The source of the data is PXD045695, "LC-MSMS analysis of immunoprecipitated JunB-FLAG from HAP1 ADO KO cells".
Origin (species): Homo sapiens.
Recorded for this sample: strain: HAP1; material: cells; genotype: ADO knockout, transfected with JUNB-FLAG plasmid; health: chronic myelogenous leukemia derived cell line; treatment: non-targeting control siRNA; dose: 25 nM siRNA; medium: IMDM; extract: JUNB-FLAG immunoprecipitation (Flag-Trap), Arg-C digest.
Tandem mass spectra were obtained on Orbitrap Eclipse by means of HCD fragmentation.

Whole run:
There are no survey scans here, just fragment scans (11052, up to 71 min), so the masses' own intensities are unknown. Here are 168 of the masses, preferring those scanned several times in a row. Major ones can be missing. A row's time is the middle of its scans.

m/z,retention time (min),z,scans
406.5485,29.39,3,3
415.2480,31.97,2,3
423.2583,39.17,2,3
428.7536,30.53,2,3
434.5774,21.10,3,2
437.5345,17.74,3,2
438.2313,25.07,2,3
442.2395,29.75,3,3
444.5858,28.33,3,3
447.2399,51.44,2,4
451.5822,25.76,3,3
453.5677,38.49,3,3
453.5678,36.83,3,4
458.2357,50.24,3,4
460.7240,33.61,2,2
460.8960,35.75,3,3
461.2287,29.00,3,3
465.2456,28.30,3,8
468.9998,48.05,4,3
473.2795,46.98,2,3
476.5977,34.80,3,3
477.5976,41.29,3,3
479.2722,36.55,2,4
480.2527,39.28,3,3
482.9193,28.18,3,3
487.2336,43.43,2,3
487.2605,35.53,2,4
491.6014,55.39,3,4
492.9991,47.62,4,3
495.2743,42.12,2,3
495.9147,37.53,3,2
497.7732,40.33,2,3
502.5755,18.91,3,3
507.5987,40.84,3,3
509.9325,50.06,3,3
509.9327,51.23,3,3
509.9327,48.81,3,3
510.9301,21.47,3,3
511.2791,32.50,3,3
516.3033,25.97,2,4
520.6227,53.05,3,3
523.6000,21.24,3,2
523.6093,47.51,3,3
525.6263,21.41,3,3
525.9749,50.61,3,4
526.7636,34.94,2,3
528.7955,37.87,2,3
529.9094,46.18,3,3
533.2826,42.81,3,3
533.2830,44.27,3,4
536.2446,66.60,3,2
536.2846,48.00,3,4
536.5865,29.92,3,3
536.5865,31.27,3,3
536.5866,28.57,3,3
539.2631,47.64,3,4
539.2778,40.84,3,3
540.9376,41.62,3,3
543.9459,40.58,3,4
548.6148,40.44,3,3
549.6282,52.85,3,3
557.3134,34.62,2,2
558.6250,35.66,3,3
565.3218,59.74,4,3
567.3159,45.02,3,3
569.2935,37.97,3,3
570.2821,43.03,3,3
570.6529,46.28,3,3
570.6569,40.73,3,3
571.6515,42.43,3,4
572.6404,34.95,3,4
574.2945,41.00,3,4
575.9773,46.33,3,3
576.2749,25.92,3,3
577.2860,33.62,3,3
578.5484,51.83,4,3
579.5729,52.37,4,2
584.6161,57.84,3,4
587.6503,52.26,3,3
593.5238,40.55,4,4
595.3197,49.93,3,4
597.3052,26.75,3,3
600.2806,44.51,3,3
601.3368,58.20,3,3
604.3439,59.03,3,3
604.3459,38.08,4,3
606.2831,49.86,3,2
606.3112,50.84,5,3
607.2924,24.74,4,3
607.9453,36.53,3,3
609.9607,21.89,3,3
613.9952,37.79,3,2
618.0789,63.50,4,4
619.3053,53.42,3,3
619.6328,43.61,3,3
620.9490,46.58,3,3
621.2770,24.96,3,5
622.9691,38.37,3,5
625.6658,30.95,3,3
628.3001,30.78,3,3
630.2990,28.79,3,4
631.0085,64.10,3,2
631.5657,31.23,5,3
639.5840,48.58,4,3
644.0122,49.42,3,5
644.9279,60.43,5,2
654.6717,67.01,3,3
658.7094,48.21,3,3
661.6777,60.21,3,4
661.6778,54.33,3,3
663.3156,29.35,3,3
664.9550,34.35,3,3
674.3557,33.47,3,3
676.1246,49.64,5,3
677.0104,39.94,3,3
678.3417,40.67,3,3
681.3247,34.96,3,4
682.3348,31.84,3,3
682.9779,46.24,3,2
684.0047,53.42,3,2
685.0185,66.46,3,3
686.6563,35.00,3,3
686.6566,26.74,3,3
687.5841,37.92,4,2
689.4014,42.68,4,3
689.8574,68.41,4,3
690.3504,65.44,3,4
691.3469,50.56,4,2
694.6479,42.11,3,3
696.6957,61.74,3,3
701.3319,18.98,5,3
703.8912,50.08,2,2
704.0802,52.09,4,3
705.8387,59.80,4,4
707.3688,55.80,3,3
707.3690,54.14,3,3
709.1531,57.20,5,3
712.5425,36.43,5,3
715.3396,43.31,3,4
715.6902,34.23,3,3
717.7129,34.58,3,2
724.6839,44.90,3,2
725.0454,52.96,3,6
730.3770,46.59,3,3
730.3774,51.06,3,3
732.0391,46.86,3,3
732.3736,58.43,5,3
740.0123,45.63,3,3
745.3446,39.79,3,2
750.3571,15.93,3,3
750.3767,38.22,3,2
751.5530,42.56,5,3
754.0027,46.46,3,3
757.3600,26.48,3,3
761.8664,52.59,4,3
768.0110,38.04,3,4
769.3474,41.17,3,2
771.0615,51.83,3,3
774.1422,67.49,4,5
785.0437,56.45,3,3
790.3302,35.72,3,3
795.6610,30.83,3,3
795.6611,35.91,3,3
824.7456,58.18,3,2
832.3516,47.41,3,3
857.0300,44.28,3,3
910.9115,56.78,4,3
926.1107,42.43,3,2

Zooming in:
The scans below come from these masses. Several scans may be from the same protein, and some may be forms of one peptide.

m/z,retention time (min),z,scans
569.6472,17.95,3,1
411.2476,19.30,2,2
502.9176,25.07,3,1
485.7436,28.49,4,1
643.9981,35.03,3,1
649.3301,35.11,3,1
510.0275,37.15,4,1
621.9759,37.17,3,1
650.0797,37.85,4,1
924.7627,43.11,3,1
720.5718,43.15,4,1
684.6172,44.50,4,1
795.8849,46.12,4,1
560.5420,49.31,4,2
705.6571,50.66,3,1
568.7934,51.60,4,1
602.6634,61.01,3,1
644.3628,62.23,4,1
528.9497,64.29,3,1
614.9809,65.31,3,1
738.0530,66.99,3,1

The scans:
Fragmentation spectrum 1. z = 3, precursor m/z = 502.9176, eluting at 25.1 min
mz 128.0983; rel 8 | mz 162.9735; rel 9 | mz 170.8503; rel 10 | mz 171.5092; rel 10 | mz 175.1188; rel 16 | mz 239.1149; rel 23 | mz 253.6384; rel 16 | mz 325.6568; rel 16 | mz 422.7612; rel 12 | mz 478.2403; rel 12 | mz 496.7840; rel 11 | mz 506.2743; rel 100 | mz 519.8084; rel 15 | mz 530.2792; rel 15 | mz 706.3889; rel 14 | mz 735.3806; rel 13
Assigned peaks: 506.2743 (y4) | 239.1149 (b2) | 253.6384 (y4++) | 175.1188 (y1) | 706.3889 (y6)
Best hit: THMTKSDSLPSFR 90%
Source protein: Microtubule-associated serine/threonine-protein kinase 4 (MAST4, O15021)

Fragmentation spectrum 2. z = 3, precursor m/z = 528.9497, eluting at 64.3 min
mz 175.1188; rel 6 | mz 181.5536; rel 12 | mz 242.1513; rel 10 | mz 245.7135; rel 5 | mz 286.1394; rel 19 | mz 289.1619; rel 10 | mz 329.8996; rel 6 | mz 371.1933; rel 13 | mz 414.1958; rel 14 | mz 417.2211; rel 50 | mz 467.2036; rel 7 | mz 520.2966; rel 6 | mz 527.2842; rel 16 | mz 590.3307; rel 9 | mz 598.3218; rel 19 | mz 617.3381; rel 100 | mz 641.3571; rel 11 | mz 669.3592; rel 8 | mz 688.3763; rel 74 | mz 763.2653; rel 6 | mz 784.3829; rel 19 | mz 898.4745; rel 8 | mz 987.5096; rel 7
Assigned peaks: 617.3381 (y5) | 688.3763 (y6) | 417.2211 (y3) | 286.1394 (b3) | 784.3829 (b8) | 598.3218 (b6) | 527.2842 (b5) | 414.1958 (b4) | 371.1933 (internal LAAD) | 641.3571 (y12-H2O++) | 289.1619 (y2) | 242.1513 (internal LQ) | 898.4745 (y8-H2O) | 669.3592 (b7) | 987.5096 (y9) | 175.1188 (y1)
Best hit: DGLQLAADIASLQNR 99%
Source protein: Vacuolar ATPase assembly protein VMA22 (VMA22, Q96NT0)

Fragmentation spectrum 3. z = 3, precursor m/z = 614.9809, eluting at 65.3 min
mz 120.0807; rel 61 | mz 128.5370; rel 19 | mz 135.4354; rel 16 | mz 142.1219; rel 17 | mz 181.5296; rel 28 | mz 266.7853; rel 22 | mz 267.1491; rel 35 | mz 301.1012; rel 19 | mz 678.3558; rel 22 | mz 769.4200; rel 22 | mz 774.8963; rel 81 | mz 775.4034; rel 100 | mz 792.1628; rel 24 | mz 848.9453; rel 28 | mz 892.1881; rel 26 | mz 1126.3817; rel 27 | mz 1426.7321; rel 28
Assigned peaks: 775.4034 (y12++ isotope) | 774.8963 (y12++) | 120.0807 (imm F) | 267.1491 (a2) | 678.3558 (y5)
Best hit: FFNSVRLWDFIENR 60%; alternatively something unlisted 40%
Source protein: E3 ubiquitin-protein ligase makorin-2 (MKRN2, Q9H000), if the peptide is right

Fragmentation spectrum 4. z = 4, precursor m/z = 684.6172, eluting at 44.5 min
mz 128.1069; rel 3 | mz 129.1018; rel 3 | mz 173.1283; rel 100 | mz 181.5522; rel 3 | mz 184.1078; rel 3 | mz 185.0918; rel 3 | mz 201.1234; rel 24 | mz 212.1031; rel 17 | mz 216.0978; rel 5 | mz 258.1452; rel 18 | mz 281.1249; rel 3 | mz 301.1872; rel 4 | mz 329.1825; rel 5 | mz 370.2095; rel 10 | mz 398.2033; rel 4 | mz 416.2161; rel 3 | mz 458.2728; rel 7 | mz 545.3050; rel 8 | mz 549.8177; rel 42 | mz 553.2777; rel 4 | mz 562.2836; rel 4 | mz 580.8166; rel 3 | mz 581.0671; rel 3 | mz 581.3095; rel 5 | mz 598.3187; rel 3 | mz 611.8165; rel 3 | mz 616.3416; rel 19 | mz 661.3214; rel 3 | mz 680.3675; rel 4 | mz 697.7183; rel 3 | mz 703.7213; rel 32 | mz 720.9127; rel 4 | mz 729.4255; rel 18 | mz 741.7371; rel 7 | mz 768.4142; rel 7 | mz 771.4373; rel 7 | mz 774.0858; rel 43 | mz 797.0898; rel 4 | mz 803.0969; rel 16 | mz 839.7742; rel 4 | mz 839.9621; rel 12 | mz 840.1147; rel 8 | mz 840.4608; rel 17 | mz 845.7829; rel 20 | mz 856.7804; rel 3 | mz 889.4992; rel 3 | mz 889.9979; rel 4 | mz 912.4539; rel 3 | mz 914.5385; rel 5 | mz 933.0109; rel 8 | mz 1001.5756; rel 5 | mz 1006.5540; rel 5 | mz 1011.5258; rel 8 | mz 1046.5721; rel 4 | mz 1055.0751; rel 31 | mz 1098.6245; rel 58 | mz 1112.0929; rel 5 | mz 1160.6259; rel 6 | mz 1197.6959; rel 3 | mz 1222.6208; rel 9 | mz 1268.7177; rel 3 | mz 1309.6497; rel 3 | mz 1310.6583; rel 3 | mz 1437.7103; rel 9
Assigned peaks: 173.1283 (a2) | 1098.6245 (y11) | 774.0858 (y23+++) | 549.8177 (y11++) | 703.7213 (y21+++) | 1055.0751 (y21++) | 201.1234 (b2) | 845.7829 (y26+++) | 616.3416 (y6) | 729.4255 (y7) | 258.1452 (b3) | 840.4608 (y17++ isotope) | 212.1031 (internal PN) | 803.0969 (y24+++) | 839.9621 (y17++) | 370.2095 (internal PSGK) | 545.3050 (y5) | 933.0109 (y19++) | 771.4373 (y16++) | 741.7371 (y22+++) | 458.2728 (y4) | 1160.6259 (y23++) | 329.1825 (b4) | 1006.5540 (y20++) | 216.0978 (internal GAS) | 1001.5756 (y10) | 1112.0929 (y22++) | 914.5385 (y9) | 1046.5721 (y21-NH3++) | 889.9979 (y18++ isotope) | 398.2033 (b5-H2O) | 301.1872 (a4) | 720.9127 (y15++) | 680.3675 (parent-NH3++++) | 1197.6959 (y12) | 889.4992 (y18++) | 416.2161 (b5) | 185.0918 (internal SP) | 184.1078 (internal PN-CO)
Best hit: SIGASPNPFSVHTATAVPSGKIASPVSR 99%
Source protein: DNA polymerase alpha catalytic subunit (POLA1, P09884)

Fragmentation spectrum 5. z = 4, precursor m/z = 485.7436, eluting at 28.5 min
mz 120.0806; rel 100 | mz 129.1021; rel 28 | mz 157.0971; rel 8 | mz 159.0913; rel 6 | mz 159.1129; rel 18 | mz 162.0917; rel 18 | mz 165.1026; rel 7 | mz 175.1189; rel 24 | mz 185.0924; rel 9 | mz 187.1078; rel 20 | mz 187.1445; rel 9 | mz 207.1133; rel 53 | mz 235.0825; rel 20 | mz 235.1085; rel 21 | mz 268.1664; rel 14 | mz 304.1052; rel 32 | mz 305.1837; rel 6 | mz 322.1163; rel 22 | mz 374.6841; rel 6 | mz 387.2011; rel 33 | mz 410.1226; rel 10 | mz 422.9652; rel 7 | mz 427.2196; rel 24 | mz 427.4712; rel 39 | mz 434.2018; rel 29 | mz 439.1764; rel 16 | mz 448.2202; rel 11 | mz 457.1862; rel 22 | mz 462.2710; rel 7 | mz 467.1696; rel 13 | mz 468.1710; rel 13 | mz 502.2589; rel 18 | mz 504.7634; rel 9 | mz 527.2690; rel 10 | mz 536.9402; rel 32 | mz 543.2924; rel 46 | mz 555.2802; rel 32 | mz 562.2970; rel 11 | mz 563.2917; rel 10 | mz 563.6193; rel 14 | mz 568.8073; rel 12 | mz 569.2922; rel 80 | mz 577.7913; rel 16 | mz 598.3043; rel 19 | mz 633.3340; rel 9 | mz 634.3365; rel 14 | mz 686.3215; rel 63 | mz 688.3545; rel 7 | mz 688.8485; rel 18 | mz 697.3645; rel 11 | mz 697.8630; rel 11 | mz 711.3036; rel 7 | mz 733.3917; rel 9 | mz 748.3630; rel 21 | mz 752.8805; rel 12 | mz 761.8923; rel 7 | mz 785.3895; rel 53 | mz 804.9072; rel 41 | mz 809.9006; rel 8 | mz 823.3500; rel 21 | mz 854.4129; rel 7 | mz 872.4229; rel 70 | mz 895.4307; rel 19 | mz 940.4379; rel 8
Assigned peaks: 120.0806 (imm F) | 569.2922 (y15+++) | 207.1133 (a2) | 804.9072 (y14++) | 427.4712 (y15++++ isotope) | 536.9402 (y14+++) | 434.2018 (y4) | 175.1189 (y1) | 427.2196 (y15++++) | 235.1085 (b2) | 748.3630 (y7) | 895.4307 (y8) | 598.3043 (y16+++) | 688.8485 (y12-NH3++) | 568.8073 (y10++) | 752.8805 (y13-NH3++) | 697.8630 (y12++ isotope) | 697.3645 (y12++) | 448.2202 (y8++) | 562.2970 (y5) | 633.3340 (y11++) | 504.7634 (y9++) | 688.3545 (y12-H2O++) | 374.6841 (y7++)
Best hit: FSPSQQEKLFGEKGSDR 99%
Source protein: GTPase-activating protein and VPS9 domain-containing protein 1 (GAPVD1, Q14C86)

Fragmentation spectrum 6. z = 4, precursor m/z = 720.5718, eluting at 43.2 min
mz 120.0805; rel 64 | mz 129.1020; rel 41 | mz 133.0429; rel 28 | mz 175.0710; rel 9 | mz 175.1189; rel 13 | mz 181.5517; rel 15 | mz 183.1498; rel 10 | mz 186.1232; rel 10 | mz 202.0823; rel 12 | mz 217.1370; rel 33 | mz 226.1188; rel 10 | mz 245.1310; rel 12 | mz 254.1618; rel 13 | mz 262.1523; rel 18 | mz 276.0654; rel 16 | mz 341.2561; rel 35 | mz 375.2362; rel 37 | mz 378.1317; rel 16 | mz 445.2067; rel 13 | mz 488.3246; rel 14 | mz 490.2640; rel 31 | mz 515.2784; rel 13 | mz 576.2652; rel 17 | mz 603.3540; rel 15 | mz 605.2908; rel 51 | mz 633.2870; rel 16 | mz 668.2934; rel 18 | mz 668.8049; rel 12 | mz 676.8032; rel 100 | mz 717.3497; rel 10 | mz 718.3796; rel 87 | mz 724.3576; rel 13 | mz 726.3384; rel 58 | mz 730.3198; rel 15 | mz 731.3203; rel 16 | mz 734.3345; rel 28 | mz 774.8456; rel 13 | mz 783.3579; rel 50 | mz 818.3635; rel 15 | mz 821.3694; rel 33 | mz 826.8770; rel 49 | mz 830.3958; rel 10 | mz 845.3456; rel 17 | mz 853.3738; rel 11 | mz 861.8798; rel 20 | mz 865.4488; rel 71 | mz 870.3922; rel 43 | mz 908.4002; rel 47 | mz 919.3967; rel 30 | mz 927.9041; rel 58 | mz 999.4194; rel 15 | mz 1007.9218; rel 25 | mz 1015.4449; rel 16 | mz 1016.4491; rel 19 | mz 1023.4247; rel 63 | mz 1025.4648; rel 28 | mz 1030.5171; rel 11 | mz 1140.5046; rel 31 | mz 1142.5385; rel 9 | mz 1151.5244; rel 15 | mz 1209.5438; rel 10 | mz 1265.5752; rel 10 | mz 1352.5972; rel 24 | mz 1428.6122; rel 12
Assigned peaks: 676.8032 (y12++) | 718.3796 (b6) | 865.4488 (b7) | 120.0805 (imm F) | 1023.4247 (y9) | 927.9041 (y17++) | 726.3384 (y13++) | 605.2908 (y5) | 783.3579 (y14++) | 826.8770 (y15++) | 908.4002 (y8) | 870.3922 (y16++) | 375.2362 (y3) | 341.2561 (b3) | 821.3694 (y7) | 490.2640 (y4) | 1140.5046 (b9) | 919.3967 (y17-NH3++) | 133.0429 (imm C(cam)) | 734.3345 (y6) | 1007.9218 (y18++) | 1352.5972 (y12) | 861.8798 (y16-NH3++) | 668.2934 (y12-NH3++) | 262.1523 (y2) | 576.2652 (y10++) | 276.0654 (internal C[Carbamidomethyl]D) | 378.1317 (internal FDD) | 633.2870 (y11++) | 818.3635 (y15-NH3++) | 603.3540 (b5) | 1151.5244 (y10) | 488.3246 (b4) | 774.8456 (y14-NH3++) | 175.1189 (y1) | 445.2067 (internal SNKD) | 202.0823 (internal SN) | 1428.6122 (b12) | 1265.5752 (y11) | 175.0710 (internal SS)
Best hit: KLVFDDFC[Carbamidomethyl]DSSNVSNKDSSEDDISR 99%
Source protein: ORC ubiquitin ligase 1 (OBI1, Q5W0B1)

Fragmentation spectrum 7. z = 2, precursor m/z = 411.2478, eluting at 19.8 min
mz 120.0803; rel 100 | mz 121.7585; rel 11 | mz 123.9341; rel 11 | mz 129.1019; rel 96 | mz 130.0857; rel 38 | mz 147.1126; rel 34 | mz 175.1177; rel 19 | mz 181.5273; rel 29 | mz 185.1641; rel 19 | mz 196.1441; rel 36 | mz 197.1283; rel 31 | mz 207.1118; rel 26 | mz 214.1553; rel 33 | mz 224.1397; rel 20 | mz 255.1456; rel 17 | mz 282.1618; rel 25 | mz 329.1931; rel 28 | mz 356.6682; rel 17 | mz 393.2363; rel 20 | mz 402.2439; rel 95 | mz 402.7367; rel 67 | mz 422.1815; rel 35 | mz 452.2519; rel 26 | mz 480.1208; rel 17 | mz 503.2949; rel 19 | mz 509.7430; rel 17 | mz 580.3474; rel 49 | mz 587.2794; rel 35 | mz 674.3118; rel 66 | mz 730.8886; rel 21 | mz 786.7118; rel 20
Assigned peaks: none
Best hit: no reliable match

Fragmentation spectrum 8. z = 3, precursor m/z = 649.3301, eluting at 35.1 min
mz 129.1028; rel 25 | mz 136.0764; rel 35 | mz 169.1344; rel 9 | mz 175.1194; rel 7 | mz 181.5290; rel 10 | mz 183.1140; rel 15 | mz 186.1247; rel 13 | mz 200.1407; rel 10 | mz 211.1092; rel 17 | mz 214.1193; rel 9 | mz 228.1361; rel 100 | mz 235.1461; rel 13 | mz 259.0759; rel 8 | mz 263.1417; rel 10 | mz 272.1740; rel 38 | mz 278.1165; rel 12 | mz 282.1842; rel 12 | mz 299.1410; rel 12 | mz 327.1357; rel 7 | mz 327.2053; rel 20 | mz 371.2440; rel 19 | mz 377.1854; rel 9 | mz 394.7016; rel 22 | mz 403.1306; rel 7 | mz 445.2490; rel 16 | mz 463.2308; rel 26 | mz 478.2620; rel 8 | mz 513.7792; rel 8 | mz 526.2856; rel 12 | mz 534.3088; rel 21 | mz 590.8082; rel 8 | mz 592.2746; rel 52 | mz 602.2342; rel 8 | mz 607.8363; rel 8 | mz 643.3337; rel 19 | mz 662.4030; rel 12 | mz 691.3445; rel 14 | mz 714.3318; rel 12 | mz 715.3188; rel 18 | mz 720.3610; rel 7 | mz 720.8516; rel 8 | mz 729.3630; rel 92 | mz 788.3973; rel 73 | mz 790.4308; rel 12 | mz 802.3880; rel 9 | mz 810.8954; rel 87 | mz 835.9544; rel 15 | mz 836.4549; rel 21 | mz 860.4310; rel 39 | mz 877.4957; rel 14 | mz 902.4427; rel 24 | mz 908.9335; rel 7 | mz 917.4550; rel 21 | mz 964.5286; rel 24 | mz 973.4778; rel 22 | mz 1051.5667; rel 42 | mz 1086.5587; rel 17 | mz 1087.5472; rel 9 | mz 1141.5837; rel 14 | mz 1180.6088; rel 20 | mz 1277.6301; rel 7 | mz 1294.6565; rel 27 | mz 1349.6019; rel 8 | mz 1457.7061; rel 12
Assigned peaks: 788.3973 (y8) | 592.2746 (y6) | 860.4310 (b8) | 463.2308 (y5) | 902.4427 (y9) | 394.7016 (y8++) | 973.4778 (y10) | 836.4549 (y17++ isotope) | 643.3337 (parent-H2O+++) | 715.3188 (b7-NH3) | 1086.5587 (y11) | 835.9544 (y17++) | 1141.5837 (b11-NH3) | 691.3445 (y7) | 714.3318 (b7-H2O) | 259.0759 (b2-NH3) | 602.2342 (b6-NH3) | 478.2620 (b9-H2O++) | 513.7792 (b10-H2O++) | 607.8363 (y12++) | 403.1306 (b4-NH3) | 175.1194 (y1)
Best hit: QM[Oxidation]SGAQIKIANPVEGSSGR 99%
Source protein: Poly(rC)-binding protein 1 (PCBP1, Q15365)
Probable co-eluting peptide: INVYYNESSSQKYVPR (3+), giving 228.1361 (b2) | 272.1740 (y2) | 327.2053 (b3) | 371.2440 (y3) | 534.3088 (y4) | 662.4030 (y5) | 877.4957 (y7) | 964.5286 (y8) | 1051.5667 (y9) | 1180.6088 (y10) | 1294.6565 (y11)

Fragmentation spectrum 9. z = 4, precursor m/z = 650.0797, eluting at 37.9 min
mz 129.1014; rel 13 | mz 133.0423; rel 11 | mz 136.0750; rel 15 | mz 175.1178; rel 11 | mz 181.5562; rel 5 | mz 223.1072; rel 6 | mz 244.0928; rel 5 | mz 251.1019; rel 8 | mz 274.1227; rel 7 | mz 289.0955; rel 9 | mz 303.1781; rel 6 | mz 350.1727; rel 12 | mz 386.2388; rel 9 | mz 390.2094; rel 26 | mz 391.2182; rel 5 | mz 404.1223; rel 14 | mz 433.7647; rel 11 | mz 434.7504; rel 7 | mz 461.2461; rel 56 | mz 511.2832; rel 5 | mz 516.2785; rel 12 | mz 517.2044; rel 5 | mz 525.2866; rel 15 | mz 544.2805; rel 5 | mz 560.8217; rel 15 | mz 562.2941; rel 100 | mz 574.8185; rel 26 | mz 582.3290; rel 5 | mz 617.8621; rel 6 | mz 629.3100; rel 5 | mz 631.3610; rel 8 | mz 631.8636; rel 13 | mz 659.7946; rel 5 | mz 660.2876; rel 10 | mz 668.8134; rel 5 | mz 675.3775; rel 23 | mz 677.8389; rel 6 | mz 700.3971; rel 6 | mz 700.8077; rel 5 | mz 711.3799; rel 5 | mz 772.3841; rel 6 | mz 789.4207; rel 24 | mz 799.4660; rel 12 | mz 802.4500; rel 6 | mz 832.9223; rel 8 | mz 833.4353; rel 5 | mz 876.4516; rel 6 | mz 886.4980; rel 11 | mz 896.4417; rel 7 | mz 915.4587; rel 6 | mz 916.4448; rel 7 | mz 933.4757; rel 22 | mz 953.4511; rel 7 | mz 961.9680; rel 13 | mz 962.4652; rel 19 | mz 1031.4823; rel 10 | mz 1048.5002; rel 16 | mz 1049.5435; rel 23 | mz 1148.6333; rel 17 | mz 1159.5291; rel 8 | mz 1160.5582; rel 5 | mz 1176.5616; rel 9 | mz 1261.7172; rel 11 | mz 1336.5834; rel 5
Assigned peaks: 562.2941 (y5) | 461.2461 (y4) | 574.8185 (b11++) | 390.2094 (y3) | 789.4207 (y7) | 675.3775 (y6) | 933.4757 (y9) | 962.4652 (b18++ isotope) | 1148.6333 (b11) | 1048.5002 (y10) | 525.2866 (b10++) | 136.0750 (imm Y) | 404.1223 (internal C[Carbamidomethyl]QD) | 961.9680 (b18++) | 799.4660 (b8) | 516.2785 (b10-H2O++) | 350.1727 (internal VSY) | 886.4980 (b9) | 175.1178 (y1) | 1261.7172 (b12) | 133.0423 (imm C(cam)) | 660.2876 (y12-NH3++) | 1031.4823 (y10-NH3) | 289.0955 (internal C[Carbamidomethyl]Q) | 1176.5616 (y11) | 631.3610 (b12++) | 832.9223 (b15++) | 1159.5291 (y11-NH3) | 251.1019 (internal SY) | 916.4448 (y9-NH3) | 434.7504 (b9-H2O++) | 953.4511 (b18-NH3++) | 274.1227 (internal IC[Carbamidomethyl]) | 876.4516 (y8) | 915.4587 (y9-H2O) | 700.3971 (b7) | 223.1072 (internal SY-CO) | 303.1781 (y2) | 1336.5834 (y12) | 544.2805 (y5-H2O) | 582.3290 (b6-NH3) | 711.3799 (b13++) | 244.0928 (internal QD) | 659.7946 (y12-H2O++) | 517.2044 (internal IC[Carbamidomethyl]QD)
Best hit: KVKAGDTVSYVIC[Carbamidomethyl]QDGSNLTASQR 99%
Source protein: DNA polymerase alpha catalytic subunit (POLA1, P09884)

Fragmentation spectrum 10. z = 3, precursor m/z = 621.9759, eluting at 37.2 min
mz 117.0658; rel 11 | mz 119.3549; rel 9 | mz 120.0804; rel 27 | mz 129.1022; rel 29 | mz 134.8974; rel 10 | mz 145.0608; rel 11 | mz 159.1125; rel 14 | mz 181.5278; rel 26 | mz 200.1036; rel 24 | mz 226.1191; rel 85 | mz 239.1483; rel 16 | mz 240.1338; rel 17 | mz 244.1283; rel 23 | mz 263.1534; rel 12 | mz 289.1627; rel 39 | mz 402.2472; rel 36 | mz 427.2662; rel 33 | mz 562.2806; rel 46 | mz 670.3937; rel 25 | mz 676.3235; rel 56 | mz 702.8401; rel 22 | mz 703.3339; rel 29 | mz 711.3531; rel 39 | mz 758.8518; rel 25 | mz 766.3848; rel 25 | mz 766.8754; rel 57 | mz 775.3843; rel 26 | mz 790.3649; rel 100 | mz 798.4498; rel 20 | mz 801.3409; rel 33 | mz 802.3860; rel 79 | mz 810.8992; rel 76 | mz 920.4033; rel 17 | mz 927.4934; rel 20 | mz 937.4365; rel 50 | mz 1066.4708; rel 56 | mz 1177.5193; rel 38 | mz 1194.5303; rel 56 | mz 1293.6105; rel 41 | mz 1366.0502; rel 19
Assigned peaks: 790.3649 (y6) | 226.1191 (b3-H2O) | 802.3860 (y13-NH3++) | 810.8992 (y13++) | 766.8754 (y12-NH3++) | 676.3235 (y5) | 1194.5303 (y9) | 1066.4708 (y8) | 937.4365 (y7) | 562.2806 (y4) | 1293.6105 (y10) | 711.3531 (y11++) | 289.1627 (y2) | 1177.5193 (y9-NH3) | 402.2472 (y3) | 427.2662 (internal VAQK) | 120.0804 (imm F) | 775.3843 (y12++) | 670.3937 (b7) | 766.3848 (y12-H2O++) | 200.1036 (internal AQ) | 244.1283 (b3) | 702.8401 (y11-NH3++) | 798.4498 (b8) | 927.4934 (b9) | 920.4033 (y7-NH3) | 145.0608 (b2) | 117.0658 (a2)
Best hit: GSVAQKVQEFNNC[Carbamidomethyl]LNR 99%
Source protein: Inactive tyrosine-protein kinase PEAK1 (PEAK1, Q9H792)

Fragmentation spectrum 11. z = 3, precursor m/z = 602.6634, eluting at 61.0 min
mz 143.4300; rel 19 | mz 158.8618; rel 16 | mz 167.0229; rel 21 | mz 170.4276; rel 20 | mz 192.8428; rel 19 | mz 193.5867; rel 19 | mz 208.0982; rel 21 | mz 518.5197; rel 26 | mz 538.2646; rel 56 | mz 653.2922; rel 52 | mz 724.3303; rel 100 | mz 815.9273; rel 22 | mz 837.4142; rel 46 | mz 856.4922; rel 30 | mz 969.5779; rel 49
Assigned peaks: 724.3303 (y6) | 538.2646 (y4) | 653.2922 (y5) | 969.5779 (b8) | 837.4142 (y7) | 856.4922 (b7)
Best hit: KRTIVEELLADSEFR 90%
Source protein: Deoxynucleotidyltransferase terminal-interacting protein 2 (DNTTIP2, Q5QJE6)

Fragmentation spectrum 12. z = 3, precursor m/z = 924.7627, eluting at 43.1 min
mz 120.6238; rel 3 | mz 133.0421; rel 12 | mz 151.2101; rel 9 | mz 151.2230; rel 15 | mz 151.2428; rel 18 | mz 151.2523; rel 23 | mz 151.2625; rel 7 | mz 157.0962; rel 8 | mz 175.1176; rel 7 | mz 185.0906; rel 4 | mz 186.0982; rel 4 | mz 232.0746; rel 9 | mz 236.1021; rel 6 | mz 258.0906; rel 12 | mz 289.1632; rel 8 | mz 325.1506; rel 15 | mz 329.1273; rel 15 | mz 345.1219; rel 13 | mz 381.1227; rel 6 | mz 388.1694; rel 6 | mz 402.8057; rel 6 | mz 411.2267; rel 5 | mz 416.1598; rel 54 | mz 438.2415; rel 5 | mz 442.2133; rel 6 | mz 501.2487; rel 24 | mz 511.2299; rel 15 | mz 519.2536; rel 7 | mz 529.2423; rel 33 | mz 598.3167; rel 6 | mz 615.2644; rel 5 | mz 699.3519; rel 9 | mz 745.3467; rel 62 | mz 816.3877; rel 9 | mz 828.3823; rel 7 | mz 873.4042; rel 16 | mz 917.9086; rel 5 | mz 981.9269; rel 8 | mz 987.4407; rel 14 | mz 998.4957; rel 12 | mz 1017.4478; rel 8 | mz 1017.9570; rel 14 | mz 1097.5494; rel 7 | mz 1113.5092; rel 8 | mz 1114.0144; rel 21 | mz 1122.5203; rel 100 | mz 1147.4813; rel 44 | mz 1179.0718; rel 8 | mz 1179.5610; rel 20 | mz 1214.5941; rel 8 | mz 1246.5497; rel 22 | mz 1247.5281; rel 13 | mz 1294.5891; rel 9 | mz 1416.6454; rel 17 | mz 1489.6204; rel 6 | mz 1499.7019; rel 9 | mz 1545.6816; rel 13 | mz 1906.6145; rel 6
Assigned peaks: 1122.5203 (y20++) | 745.3467 (y6) | 416.1598 (b4) | 1147.4813 (y10) | 529.2423 (b5) | 501.2487 (y4-H2O) | 1246.5497 (y11) | 1114.0144 (y20-NH3++) | 1416.6454 (y13) | 873.4042 (y8) | 329.1273 (internal PC[Carbamidomethyl]A) | 511.2299 (b5-H2O) | 987.4407 (y9) | 1017.9570 (y18++ isotope) | 1545.6816 (y14) | 345.1219 (b3) | 258.0906 (internal PC[Carbamidomethyl]) | 133.0421 (imm C(cam)) | 816.3877 (y7) | 232.0746 (internal C[Carbamidomethyl]A) | 699.3519 (internal PLAEC[Carbamidomethyl]K) | 1294.5891 (y23++) | 157.0962 (a2) | 1017.4478 (y18++) | 1113.5092 (y20-H2O++) | 1179.0718 (y21++) | 1214.5941 (y22++) | 981.9269 (y17++) | 289.1632 (y2) | 519.2536 (y4) | 828.3823 (y15-H2O++) | 175.1176 (y1) | 442.2133 (internal PC[Carbamidomethyl]AL) | 615.2644 (y11-NH3++) | 185.0906 (b2)
Best hit: SPC[Carbamidomethyl]ALPLAEC[Carbamidomethyl]KEGLVC[Carbamidomethyl]NGAPETENR 99%
Source protein: Phosphatidylinositol-3,5-bisphosphate 3-phosphatase MTMR3 (MTMR3, Q13615)

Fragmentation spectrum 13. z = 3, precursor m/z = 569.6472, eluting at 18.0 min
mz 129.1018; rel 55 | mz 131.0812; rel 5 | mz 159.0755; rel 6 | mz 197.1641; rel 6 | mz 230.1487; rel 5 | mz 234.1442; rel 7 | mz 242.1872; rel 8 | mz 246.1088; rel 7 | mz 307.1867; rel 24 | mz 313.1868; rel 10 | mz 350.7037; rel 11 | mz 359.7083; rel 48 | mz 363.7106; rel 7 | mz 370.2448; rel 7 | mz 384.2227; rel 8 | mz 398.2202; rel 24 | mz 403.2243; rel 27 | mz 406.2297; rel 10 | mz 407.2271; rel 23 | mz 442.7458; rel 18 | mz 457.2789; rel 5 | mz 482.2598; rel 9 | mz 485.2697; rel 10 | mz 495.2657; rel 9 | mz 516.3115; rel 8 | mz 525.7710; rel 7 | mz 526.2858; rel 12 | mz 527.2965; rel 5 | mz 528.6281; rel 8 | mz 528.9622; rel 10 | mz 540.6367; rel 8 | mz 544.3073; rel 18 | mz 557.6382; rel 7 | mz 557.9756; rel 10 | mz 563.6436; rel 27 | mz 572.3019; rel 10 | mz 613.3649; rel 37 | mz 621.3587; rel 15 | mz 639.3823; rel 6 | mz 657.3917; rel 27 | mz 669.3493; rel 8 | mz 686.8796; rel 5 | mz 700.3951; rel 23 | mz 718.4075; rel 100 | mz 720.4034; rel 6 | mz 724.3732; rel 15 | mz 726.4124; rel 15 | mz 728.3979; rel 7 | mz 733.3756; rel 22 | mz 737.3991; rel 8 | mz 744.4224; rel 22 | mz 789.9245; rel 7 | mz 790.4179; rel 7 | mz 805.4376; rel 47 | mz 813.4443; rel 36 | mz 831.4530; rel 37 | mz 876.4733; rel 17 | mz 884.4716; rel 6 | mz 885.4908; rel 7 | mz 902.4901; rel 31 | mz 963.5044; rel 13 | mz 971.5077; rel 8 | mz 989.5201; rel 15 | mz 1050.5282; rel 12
Assigned peaks: 718.4075 (y7) | 359.7083 (y7++) | 805.4376 (y8) | 613.3649 (internal PSKATK) | 831.4530 (b8) | 813.4443 (b8-H2O) | 902.4901 (b9) | 563.6436 (parent-H2O+++) | 403.2243 (y8++) | 657.3917 (b6) | 700.3951 (y7-H2O) | 407.2271 (b8-H2O++) | 744.4224 (b7) | 733.3756 (y15++) | 442.7458 (b9-H2O++) | 544.3073 (b5) | 876.4733 (y9) | 621.3587 (y6) | 989.5201 (b10) | 724.3732 (y15-H2O++) | 726.4124 (b7-H2O) | 963.5044 (y10) | 1050.5282 (y11) | 350.7037 (y7-H2O++) | 485.2697 (internal PSKAT) | 406.2297 (y4) | 313.1868 (internal PSK) | 495.2657 (b10++) | 482.2598 (y10++) | 669.3493 (y14++) | 971.5077 (b10-H2O) | 242.1872 (b2) | 737.3991 (b15++) | 516.3115 (y5-H2O) | 384.2227 (internal PSKA) | 234.1442 (y2) | 363.7106 (b7-H2O++) | 525.7710 (y11++) | 370.2448 (b3) | 728.3979 (b15-H2O++) | 246.1088 (internal SSA) | 789.9245 (y16++) | 884.4716 (b9-H2O) | 159.0755 (internal SA) | 639.3823 (b6-H2O) | 457.2789 (b4) | 230.1487 (internal TK) | 131.0812 (internal SA-CO) | 686.8796 (b14++)
Best hit: KIQSSLSSASPSKATKS 99%
Source protein: ORC ubiquitin ligase 1 (OBI1, Q5W0B1)

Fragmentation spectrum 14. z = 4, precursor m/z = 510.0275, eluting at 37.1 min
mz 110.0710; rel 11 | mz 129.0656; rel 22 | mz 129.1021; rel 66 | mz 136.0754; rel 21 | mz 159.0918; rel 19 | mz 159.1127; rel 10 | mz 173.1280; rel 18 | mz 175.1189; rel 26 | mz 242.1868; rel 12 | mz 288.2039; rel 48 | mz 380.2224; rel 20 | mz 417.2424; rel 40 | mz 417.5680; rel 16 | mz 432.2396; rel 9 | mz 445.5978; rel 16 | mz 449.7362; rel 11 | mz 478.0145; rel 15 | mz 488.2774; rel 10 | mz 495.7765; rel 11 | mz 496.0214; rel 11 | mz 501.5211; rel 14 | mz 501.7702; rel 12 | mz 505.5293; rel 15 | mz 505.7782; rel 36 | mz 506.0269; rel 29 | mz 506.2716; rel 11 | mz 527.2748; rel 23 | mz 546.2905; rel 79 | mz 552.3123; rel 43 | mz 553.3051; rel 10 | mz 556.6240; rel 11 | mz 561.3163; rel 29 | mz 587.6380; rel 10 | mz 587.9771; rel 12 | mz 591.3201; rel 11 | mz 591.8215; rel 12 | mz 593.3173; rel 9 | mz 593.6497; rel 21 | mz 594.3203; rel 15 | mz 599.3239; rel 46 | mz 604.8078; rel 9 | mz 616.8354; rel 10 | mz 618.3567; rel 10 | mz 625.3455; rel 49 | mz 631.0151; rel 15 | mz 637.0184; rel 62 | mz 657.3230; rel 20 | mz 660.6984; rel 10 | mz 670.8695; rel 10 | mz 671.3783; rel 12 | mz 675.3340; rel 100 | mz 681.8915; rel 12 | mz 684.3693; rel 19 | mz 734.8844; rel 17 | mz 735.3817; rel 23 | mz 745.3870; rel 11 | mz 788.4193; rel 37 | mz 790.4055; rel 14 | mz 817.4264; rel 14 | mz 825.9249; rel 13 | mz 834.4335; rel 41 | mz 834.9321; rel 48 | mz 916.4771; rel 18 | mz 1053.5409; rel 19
Assigned peaks: 675.3340 (y5) | 546.2905 (y4) | 637.0184 (y15+++) | 625.3455 (b11++) | 288.2039 (y2) | 834.9321 (y13++ isotope) | 599.3239 (y14+++) | 552.3123 (b6-NH3) | 834.4335 (y13++) | 417.2424 (y3) | 788.4193 (y6) | 505.7782 (parent-NH3++++) | 506.0269 (parent-NH3++++ isotope) | 561.3163 (b10++) | 175.1189 (y1) | 527.2748 (y8++) | 735.3817 (y11++ isotope) | 129.0656 (b2) | 657.3230 (y5-H2O) | 1053.5409 (y8) | 159.0918 (imm W) | 916.4771 (y7) | 734.8844 (y11++) | 478.0145 (y15++++) | 505.5293 (parent-H2O++++) | 790.4055 (y12-NH3++) | 825.9249 (y13-NH3++) | 242.1868 (internal LK) | 591.8215 (y9++ isotope) | 681.8915 (b12++) | 556.6240 (y13+++) | 449.7362 (y7-H2O++) | 591.3201 (y9++) | 495.7765 (y16++++) | 110.0710 (imm H) | 660.6984 (y16+++) | 616.8354 (b11-NH3++)
Best hit: GALKAQTWKHQLEEELR 99%
Source protein: Targeting protein for Xklp2 (TPX2, Q9ULW0)

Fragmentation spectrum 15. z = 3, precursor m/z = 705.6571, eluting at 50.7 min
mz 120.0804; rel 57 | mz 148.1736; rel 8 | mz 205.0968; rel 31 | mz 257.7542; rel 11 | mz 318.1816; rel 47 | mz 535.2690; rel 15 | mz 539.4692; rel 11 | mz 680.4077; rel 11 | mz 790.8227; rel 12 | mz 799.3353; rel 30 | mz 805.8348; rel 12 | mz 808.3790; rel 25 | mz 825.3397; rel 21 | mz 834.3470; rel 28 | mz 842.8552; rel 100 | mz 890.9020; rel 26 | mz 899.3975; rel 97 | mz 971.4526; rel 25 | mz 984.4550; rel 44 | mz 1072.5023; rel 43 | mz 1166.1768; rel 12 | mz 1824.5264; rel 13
Assigned peaks: 842.8552 (y13++) | 899.3975 (y14++) | 120.0804 (imm F) | 318.1816 (b3) | 984.4550 (y16++) | 1072.5023 (y8) | 205.0968 (b2) | 799.3353 (y12++) | 834.3470 (y13-NH3++) | 808.3790 (y6) | 971.4526 (y7) | 535.2690 (y4) | 790.8227 (y12-NH3++)
Best hit: FGILSNC[Carbamidomethyl]NHTYC[Carbamidomethyl]LSC[Carbamidomethyl]IR 99%
Source protein: E3 ubiquitin-protein ligase makorin-2 (MKRN2, Q9H000)

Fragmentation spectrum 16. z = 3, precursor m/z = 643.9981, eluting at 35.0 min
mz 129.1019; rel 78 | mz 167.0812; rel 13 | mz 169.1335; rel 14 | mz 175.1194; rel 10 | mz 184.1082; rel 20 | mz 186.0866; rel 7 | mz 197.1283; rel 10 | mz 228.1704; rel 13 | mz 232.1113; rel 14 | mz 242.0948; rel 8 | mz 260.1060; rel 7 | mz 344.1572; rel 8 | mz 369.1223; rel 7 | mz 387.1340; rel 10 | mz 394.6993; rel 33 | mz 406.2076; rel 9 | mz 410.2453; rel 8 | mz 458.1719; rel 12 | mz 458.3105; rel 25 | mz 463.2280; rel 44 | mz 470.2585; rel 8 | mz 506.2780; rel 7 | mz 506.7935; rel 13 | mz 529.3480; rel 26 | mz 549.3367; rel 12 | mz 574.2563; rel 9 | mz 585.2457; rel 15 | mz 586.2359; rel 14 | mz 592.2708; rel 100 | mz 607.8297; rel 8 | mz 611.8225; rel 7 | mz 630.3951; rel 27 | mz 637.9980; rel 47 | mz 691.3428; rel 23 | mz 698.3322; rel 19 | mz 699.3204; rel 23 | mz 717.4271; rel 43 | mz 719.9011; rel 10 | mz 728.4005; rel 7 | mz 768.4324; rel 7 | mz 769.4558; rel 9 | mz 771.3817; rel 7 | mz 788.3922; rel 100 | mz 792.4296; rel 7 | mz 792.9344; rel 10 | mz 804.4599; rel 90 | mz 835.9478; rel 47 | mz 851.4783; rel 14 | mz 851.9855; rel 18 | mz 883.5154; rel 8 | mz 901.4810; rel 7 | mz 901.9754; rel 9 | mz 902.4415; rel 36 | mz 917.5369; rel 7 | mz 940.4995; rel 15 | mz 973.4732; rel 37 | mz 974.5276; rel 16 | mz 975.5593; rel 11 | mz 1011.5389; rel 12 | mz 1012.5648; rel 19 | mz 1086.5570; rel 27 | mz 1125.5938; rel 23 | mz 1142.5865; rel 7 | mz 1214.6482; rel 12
Relative to scan 8, the neutral mass is about 16.00 Da lighter. Recurring here: that scan's y7, y8, y8++, y9, y10, y11, y12++ and y17++.
Assigned peaks: 592.2708 (y6) | 788.3922 (y8) | 637.9980 (parent-H2O+++) | 835.9478 (y17++) | 463.2280 (y5) | 973.4732 (y10) | 902.4415 (y9) | 394.6993 (y8++) | 1086.5570 (y11) | 699.3204 (b7-NH3) | 691.3428 (y7) | 698.3322 (b7-H2O) | 940.4995 (b9-NH3) | 585.2457 (b6-H2O) | 169.1335 (internal PV-CO) | 232.1113 (a2) | 586.2359 (b6-NH3) | 1214.6482 (y12) | 458.1719 (b5-NH3) | 1011.5389 (b10-NH3) | 175.1194 (y1) | 197.1283 (internal PV) | 387.1340 (b4-NH3) | 792.9344 (y16++ isotope) | 574.2563 (y6-H2O) | 406.2076 (y4) | 344.1572 (internal SGAQ) | 607.8297 (y12++) | 470.2585 (b9-H2O++) | 242.0948 (b2-H2O) | 792.4296 (y16++) | 260.1060 (b2) | 611.8225 (b12-NH3++) | 728.4005 (y14++) | 186.0866 (internal AN)
Best hit: QMSGAQIKIANPVEGSSGR 99%
Source protein: Poly(rC)-binding protein 1 (PCBP1, Q15365)

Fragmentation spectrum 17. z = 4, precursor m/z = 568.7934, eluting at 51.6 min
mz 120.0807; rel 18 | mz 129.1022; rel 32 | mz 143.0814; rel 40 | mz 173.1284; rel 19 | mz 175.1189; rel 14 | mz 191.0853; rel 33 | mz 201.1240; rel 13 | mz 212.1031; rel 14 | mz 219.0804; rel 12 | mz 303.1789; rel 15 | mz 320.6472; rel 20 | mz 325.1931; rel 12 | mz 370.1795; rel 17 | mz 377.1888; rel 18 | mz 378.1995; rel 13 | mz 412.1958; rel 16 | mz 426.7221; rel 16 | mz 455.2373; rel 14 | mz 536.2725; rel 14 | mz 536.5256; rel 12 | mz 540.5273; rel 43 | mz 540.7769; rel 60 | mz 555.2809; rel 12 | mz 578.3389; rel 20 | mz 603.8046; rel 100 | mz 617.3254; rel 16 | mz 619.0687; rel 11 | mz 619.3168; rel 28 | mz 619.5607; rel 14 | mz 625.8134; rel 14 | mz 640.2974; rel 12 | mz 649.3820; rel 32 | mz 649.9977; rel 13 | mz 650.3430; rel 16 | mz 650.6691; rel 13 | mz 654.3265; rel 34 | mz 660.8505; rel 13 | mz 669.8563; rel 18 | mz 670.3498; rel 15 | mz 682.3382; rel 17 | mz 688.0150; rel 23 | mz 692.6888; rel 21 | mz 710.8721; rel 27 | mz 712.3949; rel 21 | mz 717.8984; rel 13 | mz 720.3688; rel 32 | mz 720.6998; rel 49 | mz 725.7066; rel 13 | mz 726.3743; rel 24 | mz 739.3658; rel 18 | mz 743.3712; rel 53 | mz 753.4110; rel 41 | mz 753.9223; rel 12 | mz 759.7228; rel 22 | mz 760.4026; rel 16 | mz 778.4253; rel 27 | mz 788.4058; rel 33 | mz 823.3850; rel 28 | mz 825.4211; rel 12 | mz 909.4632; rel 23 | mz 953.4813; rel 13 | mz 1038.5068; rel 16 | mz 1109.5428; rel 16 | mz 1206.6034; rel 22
Assigned peaks: 603.8046 (y10++) | 540.7769 (y19++++ isotope) | 720.6998 (y19+++ isotope) | 540.5273 (y19++++) | 654.3265 (y11++) | 720.3688 (y19+++) | 649.3820 (y5) | 710.8721 (y12++) | 778.4253 (y6) | 909.4632 (y7) | 688.0150 (y18+++) | 1206.6034 (y10) | 578.3389 (y4) | 739.3658 (b14-NH3++) | 377.1888 (b7++) | 120.0807 (imm F) | 1038.5068 (y8) | 426.7221 (b8++) | 1109.5428 (y9) | 760.4026 (y13++) | 303.1789 (y2) | 175.1189 (y1) | 455.2373 (y7++) | 649.9977 (y17+++) | 325.1931 (b3) | 555.2809 (y9++)
Best hit: LPNFGSHVLTPAEMEAFKQR 99%
Source protein: GTPase-activating protein and VPS9 domain-containing protein 1 (GAPVD1, Q14C86)

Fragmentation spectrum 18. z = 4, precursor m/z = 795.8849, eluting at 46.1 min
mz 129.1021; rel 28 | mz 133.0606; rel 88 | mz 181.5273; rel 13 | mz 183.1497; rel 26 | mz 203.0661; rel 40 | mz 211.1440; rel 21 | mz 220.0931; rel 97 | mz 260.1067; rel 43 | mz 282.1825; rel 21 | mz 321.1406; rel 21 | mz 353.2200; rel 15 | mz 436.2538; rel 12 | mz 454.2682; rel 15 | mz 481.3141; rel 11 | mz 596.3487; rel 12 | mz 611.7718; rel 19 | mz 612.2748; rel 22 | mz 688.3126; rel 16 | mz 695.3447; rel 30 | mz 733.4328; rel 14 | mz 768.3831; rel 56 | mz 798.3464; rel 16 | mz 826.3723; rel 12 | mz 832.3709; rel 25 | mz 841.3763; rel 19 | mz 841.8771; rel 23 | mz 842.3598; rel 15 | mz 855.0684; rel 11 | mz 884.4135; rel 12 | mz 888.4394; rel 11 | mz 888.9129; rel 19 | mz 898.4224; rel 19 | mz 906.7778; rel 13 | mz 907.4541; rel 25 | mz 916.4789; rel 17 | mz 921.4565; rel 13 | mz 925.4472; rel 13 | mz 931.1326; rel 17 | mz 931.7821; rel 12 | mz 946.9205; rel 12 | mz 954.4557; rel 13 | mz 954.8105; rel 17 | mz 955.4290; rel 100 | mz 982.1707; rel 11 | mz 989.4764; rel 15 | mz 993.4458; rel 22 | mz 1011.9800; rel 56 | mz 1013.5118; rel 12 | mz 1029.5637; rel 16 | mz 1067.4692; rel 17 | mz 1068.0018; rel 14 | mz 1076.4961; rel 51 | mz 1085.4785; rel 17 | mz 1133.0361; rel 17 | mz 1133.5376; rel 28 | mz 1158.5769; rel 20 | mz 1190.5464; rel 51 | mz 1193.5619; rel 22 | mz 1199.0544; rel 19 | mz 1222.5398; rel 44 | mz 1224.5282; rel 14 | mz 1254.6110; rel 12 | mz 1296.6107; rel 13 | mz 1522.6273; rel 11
Assigned peaks: 955.4290 (b17++) | 220.0931 (y2) | 133.0606 (y1) | 1011.9800 (b18++) | 1076.4961 (b19++) | 1190.5464 (b21++) | 1222.5398 (b10) | 260.1067 (b2) | 203.0661 (y2-NH3) | 1133.5376 (b20++ isotope) | 183.1497 (internal PI-CO) | 832.3709 (b15-H2O++) | 841.8771 (b15++ isotope) | 612.2748 (b10++ isotope) | 282.1825 (internal PIA) | 211.1440 (internal PI) | 321.1406 (y3) | 888.9129 (b16-H2O++) | 841.3763 (b15++) | 611.7718 (b10++) | 1133.0361 (b20++) | 1085.4785 (b9) | 1067.4692 (b9-H2O) | 916.4789 (y9) | 1029.5637 (y10) | 353.2200 (internal PIAA) | 454.2682 (internal LDKP) | 906.7778 (b24+++) | 1254.6110 (b22++) | 946.9205 (b17-NH3++) | 931.7821 (y26+++)
Best hit: VC[Carbamidomethyl]KSC[Carbamidomethyl]YSSLHPTSSSIDLELDKPIAATSN 99%
Source protein: Phosphatidylinositol-3,5-bisphosphate 3-phosphatase MTMR3 (MTMR3, Q13615)

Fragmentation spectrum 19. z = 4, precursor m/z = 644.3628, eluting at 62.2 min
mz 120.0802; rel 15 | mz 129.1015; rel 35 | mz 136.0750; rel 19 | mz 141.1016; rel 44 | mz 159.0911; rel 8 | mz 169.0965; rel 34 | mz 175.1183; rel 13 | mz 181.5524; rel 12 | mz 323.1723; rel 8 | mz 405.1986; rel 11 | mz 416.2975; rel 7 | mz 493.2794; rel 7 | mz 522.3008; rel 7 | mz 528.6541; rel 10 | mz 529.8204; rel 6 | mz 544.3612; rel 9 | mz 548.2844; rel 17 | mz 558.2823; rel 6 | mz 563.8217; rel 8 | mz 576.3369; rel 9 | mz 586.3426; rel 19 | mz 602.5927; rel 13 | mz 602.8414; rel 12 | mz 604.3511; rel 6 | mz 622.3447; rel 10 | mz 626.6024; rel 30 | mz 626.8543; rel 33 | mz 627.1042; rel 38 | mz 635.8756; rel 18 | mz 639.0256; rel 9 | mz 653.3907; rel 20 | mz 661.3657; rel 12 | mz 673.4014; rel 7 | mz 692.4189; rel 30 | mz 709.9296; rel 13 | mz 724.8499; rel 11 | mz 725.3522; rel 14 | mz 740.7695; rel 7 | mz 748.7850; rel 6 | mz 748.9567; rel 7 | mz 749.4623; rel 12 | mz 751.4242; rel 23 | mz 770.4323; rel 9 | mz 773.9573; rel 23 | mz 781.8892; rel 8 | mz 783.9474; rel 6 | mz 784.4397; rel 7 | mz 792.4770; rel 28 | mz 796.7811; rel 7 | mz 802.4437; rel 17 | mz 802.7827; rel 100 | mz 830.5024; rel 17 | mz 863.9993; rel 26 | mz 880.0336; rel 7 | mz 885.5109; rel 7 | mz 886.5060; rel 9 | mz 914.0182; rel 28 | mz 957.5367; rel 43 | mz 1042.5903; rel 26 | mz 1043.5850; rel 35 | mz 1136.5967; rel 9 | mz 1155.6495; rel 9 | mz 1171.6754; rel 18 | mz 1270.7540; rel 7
Assigned peaks: 802.7827 (y23+++) | 141.1016 (a2) | 957.5367 (y17++) | 627.1042 (y24++++ 2nd isotope) | 1043.5850 (y8) | 169.0965 (b2) | 626.8543 (y24++++ isotope) | 692.4189 (y11++) | 626.6024 (y24++++) | 792.4770 (y13++) | 914.0182 (y16++) | 1042.5903 (y19++) | 751.4242 (y21+++) | 586.3426 (y9++) | 635.8756 (y10++) | 1171.6754 (y9) | 548.2844 (b7) | 802.4437 (y6) | 175.1183 (y1) | 661.3657 (b8) | 749.4623 (y12++ isotope) | 528.6541 (y13+++) | 770.4323 (y22+++) | 544.3612 (y4) | 1136.5967 (b23++) | 323.1723 (b4) | 748.9567 (y12++) | 673.4014 (y5) | 416.2975 (y3) | 885.5109 (y15++) | 1270.7540 (y10) | 784.4397 (y6-H2O) | 522.3008 (y8++) | 493.2794 (internal PGPAGL)
Best hit: APPGPAGLSGGESLLVKQIEEQIKR 99%
Source protein: Striatin-4 (STRN4, Q9NRL3)

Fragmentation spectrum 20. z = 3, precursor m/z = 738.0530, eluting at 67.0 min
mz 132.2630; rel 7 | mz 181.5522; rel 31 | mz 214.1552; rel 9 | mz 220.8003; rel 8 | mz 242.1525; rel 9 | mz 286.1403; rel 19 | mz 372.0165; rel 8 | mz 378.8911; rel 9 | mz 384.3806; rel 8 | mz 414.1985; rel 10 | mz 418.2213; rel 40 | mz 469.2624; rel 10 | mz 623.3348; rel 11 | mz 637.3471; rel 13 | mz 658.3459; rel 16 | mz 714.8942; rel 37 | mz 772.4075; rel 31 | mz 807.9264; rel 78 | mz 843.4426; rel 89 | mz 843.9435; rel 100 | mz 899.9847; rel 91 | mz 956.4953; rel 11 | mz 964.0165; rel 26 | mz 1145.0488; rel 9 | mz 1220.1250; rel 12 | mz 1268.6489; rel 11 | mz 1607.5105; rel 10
Assigned peaks: 843.9435 (y15++ isotope) | 899.9847 (y16++) | 843.4426 (y15++) | 807.9264 (y14++) | 418.2213 (y3) | 714.8942 (y12++) | 772.4075 (y13++) | 964.0165 (y17++) | 286.1403 (b3) | 658.3459 (y11++) | 414.1985 (b4) | 242.1525 (internal LQ) | 214.1552 (internal LQ-CO)
Best hit: DGLQLAADIASLQNRIDWGR 90%
Source protein: Vacuolar ATPase assembly protein VMA22 (VMA22, Q96NT0)

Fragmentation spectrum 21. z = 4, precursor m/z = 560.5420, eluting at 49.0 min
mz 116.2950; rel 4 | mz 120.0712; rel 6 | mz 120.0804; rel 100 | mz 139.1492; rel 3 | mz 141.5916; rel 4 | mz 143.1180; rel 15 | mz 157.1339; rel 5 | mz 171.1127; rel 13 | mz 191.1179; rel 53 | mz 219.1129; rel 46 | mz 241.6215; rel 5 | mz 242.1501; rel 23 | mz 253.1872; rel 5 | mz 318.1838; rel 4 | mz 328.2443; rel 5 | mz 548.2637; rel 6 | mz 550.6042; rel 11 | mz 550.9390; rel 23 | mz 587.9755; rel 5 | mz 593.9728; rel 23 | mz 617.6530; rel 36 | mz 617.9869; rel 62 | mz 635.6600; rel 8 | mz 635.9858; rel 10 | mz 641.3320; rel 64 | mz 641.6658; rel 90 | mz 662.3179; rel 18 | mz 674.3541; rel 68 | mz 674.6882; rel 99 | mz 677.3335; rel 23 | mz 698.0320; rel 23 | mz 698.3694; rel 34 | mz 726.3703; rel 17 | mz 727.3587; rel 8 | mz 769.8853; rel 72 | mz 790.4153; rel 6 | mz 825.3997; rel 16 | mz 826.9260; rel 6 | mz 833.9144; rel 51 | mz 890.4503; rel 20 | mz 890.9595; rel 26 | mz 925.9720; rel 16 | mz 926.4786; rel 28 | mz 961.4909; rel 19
Assigned peaks: 120.0804 (imm F) | 674.6882 (y17+++ isotope) | 641.6658 (y16+++ isotope) | 769.8853 (y12++) | 674.3541 (y17+++) | 641.3320 (y16+++) | 617.9869 (y15+++ isotope) | 191.1179 (a2) | 833.9144 (y13++) | 219.1129 (b2) | 617.6530 (y15+++) | 698.3694 (y18+++ isotope) | 926.4786 (y15++ isotope) | 890.9595 (y14++ isotope) | 593.9728 (y14+++) | 698.0320 (y18+++) | 242.1501 (internal LQ) | 890.4503 (y14++) | 961.4909 (y16++) | 662.3179 (y10++) | 726.3703 (y11++) | 925.9720 (y15++) | 825.3997 (y13-NH3++) | 143.1180 (internal AV-CO) | 171.1127 (internal AV) | 548.2637 (y8++) | 318.1838 (b3)
Best hit: FAVAALQSKVEQYERETNR 99%
Source protein: ORC ubiquitin ligase 1 (OBI1, Q5W0B1)

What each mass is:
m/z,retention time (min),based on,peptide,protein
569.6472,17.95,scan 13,KIQSSLSSASPSKATKS,OBI1
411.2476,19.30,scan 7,unlabelled,-
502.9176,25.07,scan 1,THMTKSDSLPSFR,MAST4
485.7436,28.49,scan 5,FSPSQQEKLFGEKGSDR,GAPVD1
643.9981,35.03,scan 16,QMSGAQIKIANPVEGSSGR,PCBP1
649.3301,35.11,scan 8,QM[Oxidation]SGAQIKIANPVEGSSGR,PCBP1
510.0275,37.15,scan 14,GALKAQTWKHQLEEELR,TPX2
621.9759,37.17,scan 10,GSVAQKVQEFNNC[Carbamidomethyl]LNR,PEAK1
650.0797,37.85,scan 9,KVKAGDTVSYVIC[Carbamidomethyl]QDGSNLTASQR,POLA1
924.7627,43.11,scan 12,SPC[Carbamidomethyl]ALPLAEC[Carbamidomethyl]KEGLVC[Carbamidomethyl]NGAPETENR,MTMR3
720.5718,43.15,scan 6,KLVFDDFC[Carbamidomethyl]DSSNVSNKDSSEDDISR,OBI1
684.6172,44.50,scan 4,SIGASPNPFSVHTATAVPSGKIASPVSR,POLA1
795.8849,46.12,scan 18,VC[Carbamidomethyl]KSC[Carbamidomethyl]YSSLHPTSSSIDLELDKPIAATSN,MTMR3
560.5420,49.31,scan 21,FAVAALQSKVEQYERETNR,OBI1
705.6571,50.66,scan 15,FGILSNC[Carbamidomethyl]NHTYC[Carbamidomethyl]LSC[Carbamidomethyl]IR,MKRN2
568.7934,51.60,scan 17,LPNFGSHVLTPAEMEAFKQR,GAPVD1
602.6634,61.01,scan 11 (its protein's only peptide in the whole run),KRTIVEELLADSEFR,DNTTIP2 (rests on one peptide)
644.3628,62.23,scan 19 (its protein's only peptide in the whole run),APPGPAGLSGGESLLVKQIEEQIKR,STRN4 (rests on one peptide)
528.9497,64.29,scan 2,DGLQLAADIASLQNR,VMA22
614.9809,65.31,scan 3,FFNSVRLWDFIENR (uncertain),"MKRN2, if the peptide is right"
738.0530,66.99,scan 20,DGLQLAADIASLQNRIDWGR,VMA22

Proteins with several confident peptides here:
- Scans 2 and 20: 2 peptides of Vacuolar ATPase assembly protein VMA22 (VMA22, Q96NT0). These scans cover residues 143-162 of its 180 residues.
- Scans 4 and 9: 2 peptides of DNA polymerase alpha catalytic subunit (POLA1, P09884). These scans cover residues 186-213 and 1168-1191 of its 1462 residues.
- Scans 5 and 17: 2 peptides of GTPase-activating protein and VPS9 domain-containing protein 1 (GAPVD1, Q14C86). These scans cover residues 226-242 and 871-890 of its 1478 residues.
- Scans 6, 13 and 21: 3 peptides of ORC ubiquitin ligase 1 (OBI1, Q5W0B1). These scans cover residues 217-235, 425-449 and 710-726 of its 726 residues.
- Scans 12 and 18: 2 peptides of Phosphatidylinositol-3,5-bisphosphate 3-phosphatase MTMR3 (MTMR3, Q13615). These scans cover residues 913-937 and 1170-1198 of its 1198 residues.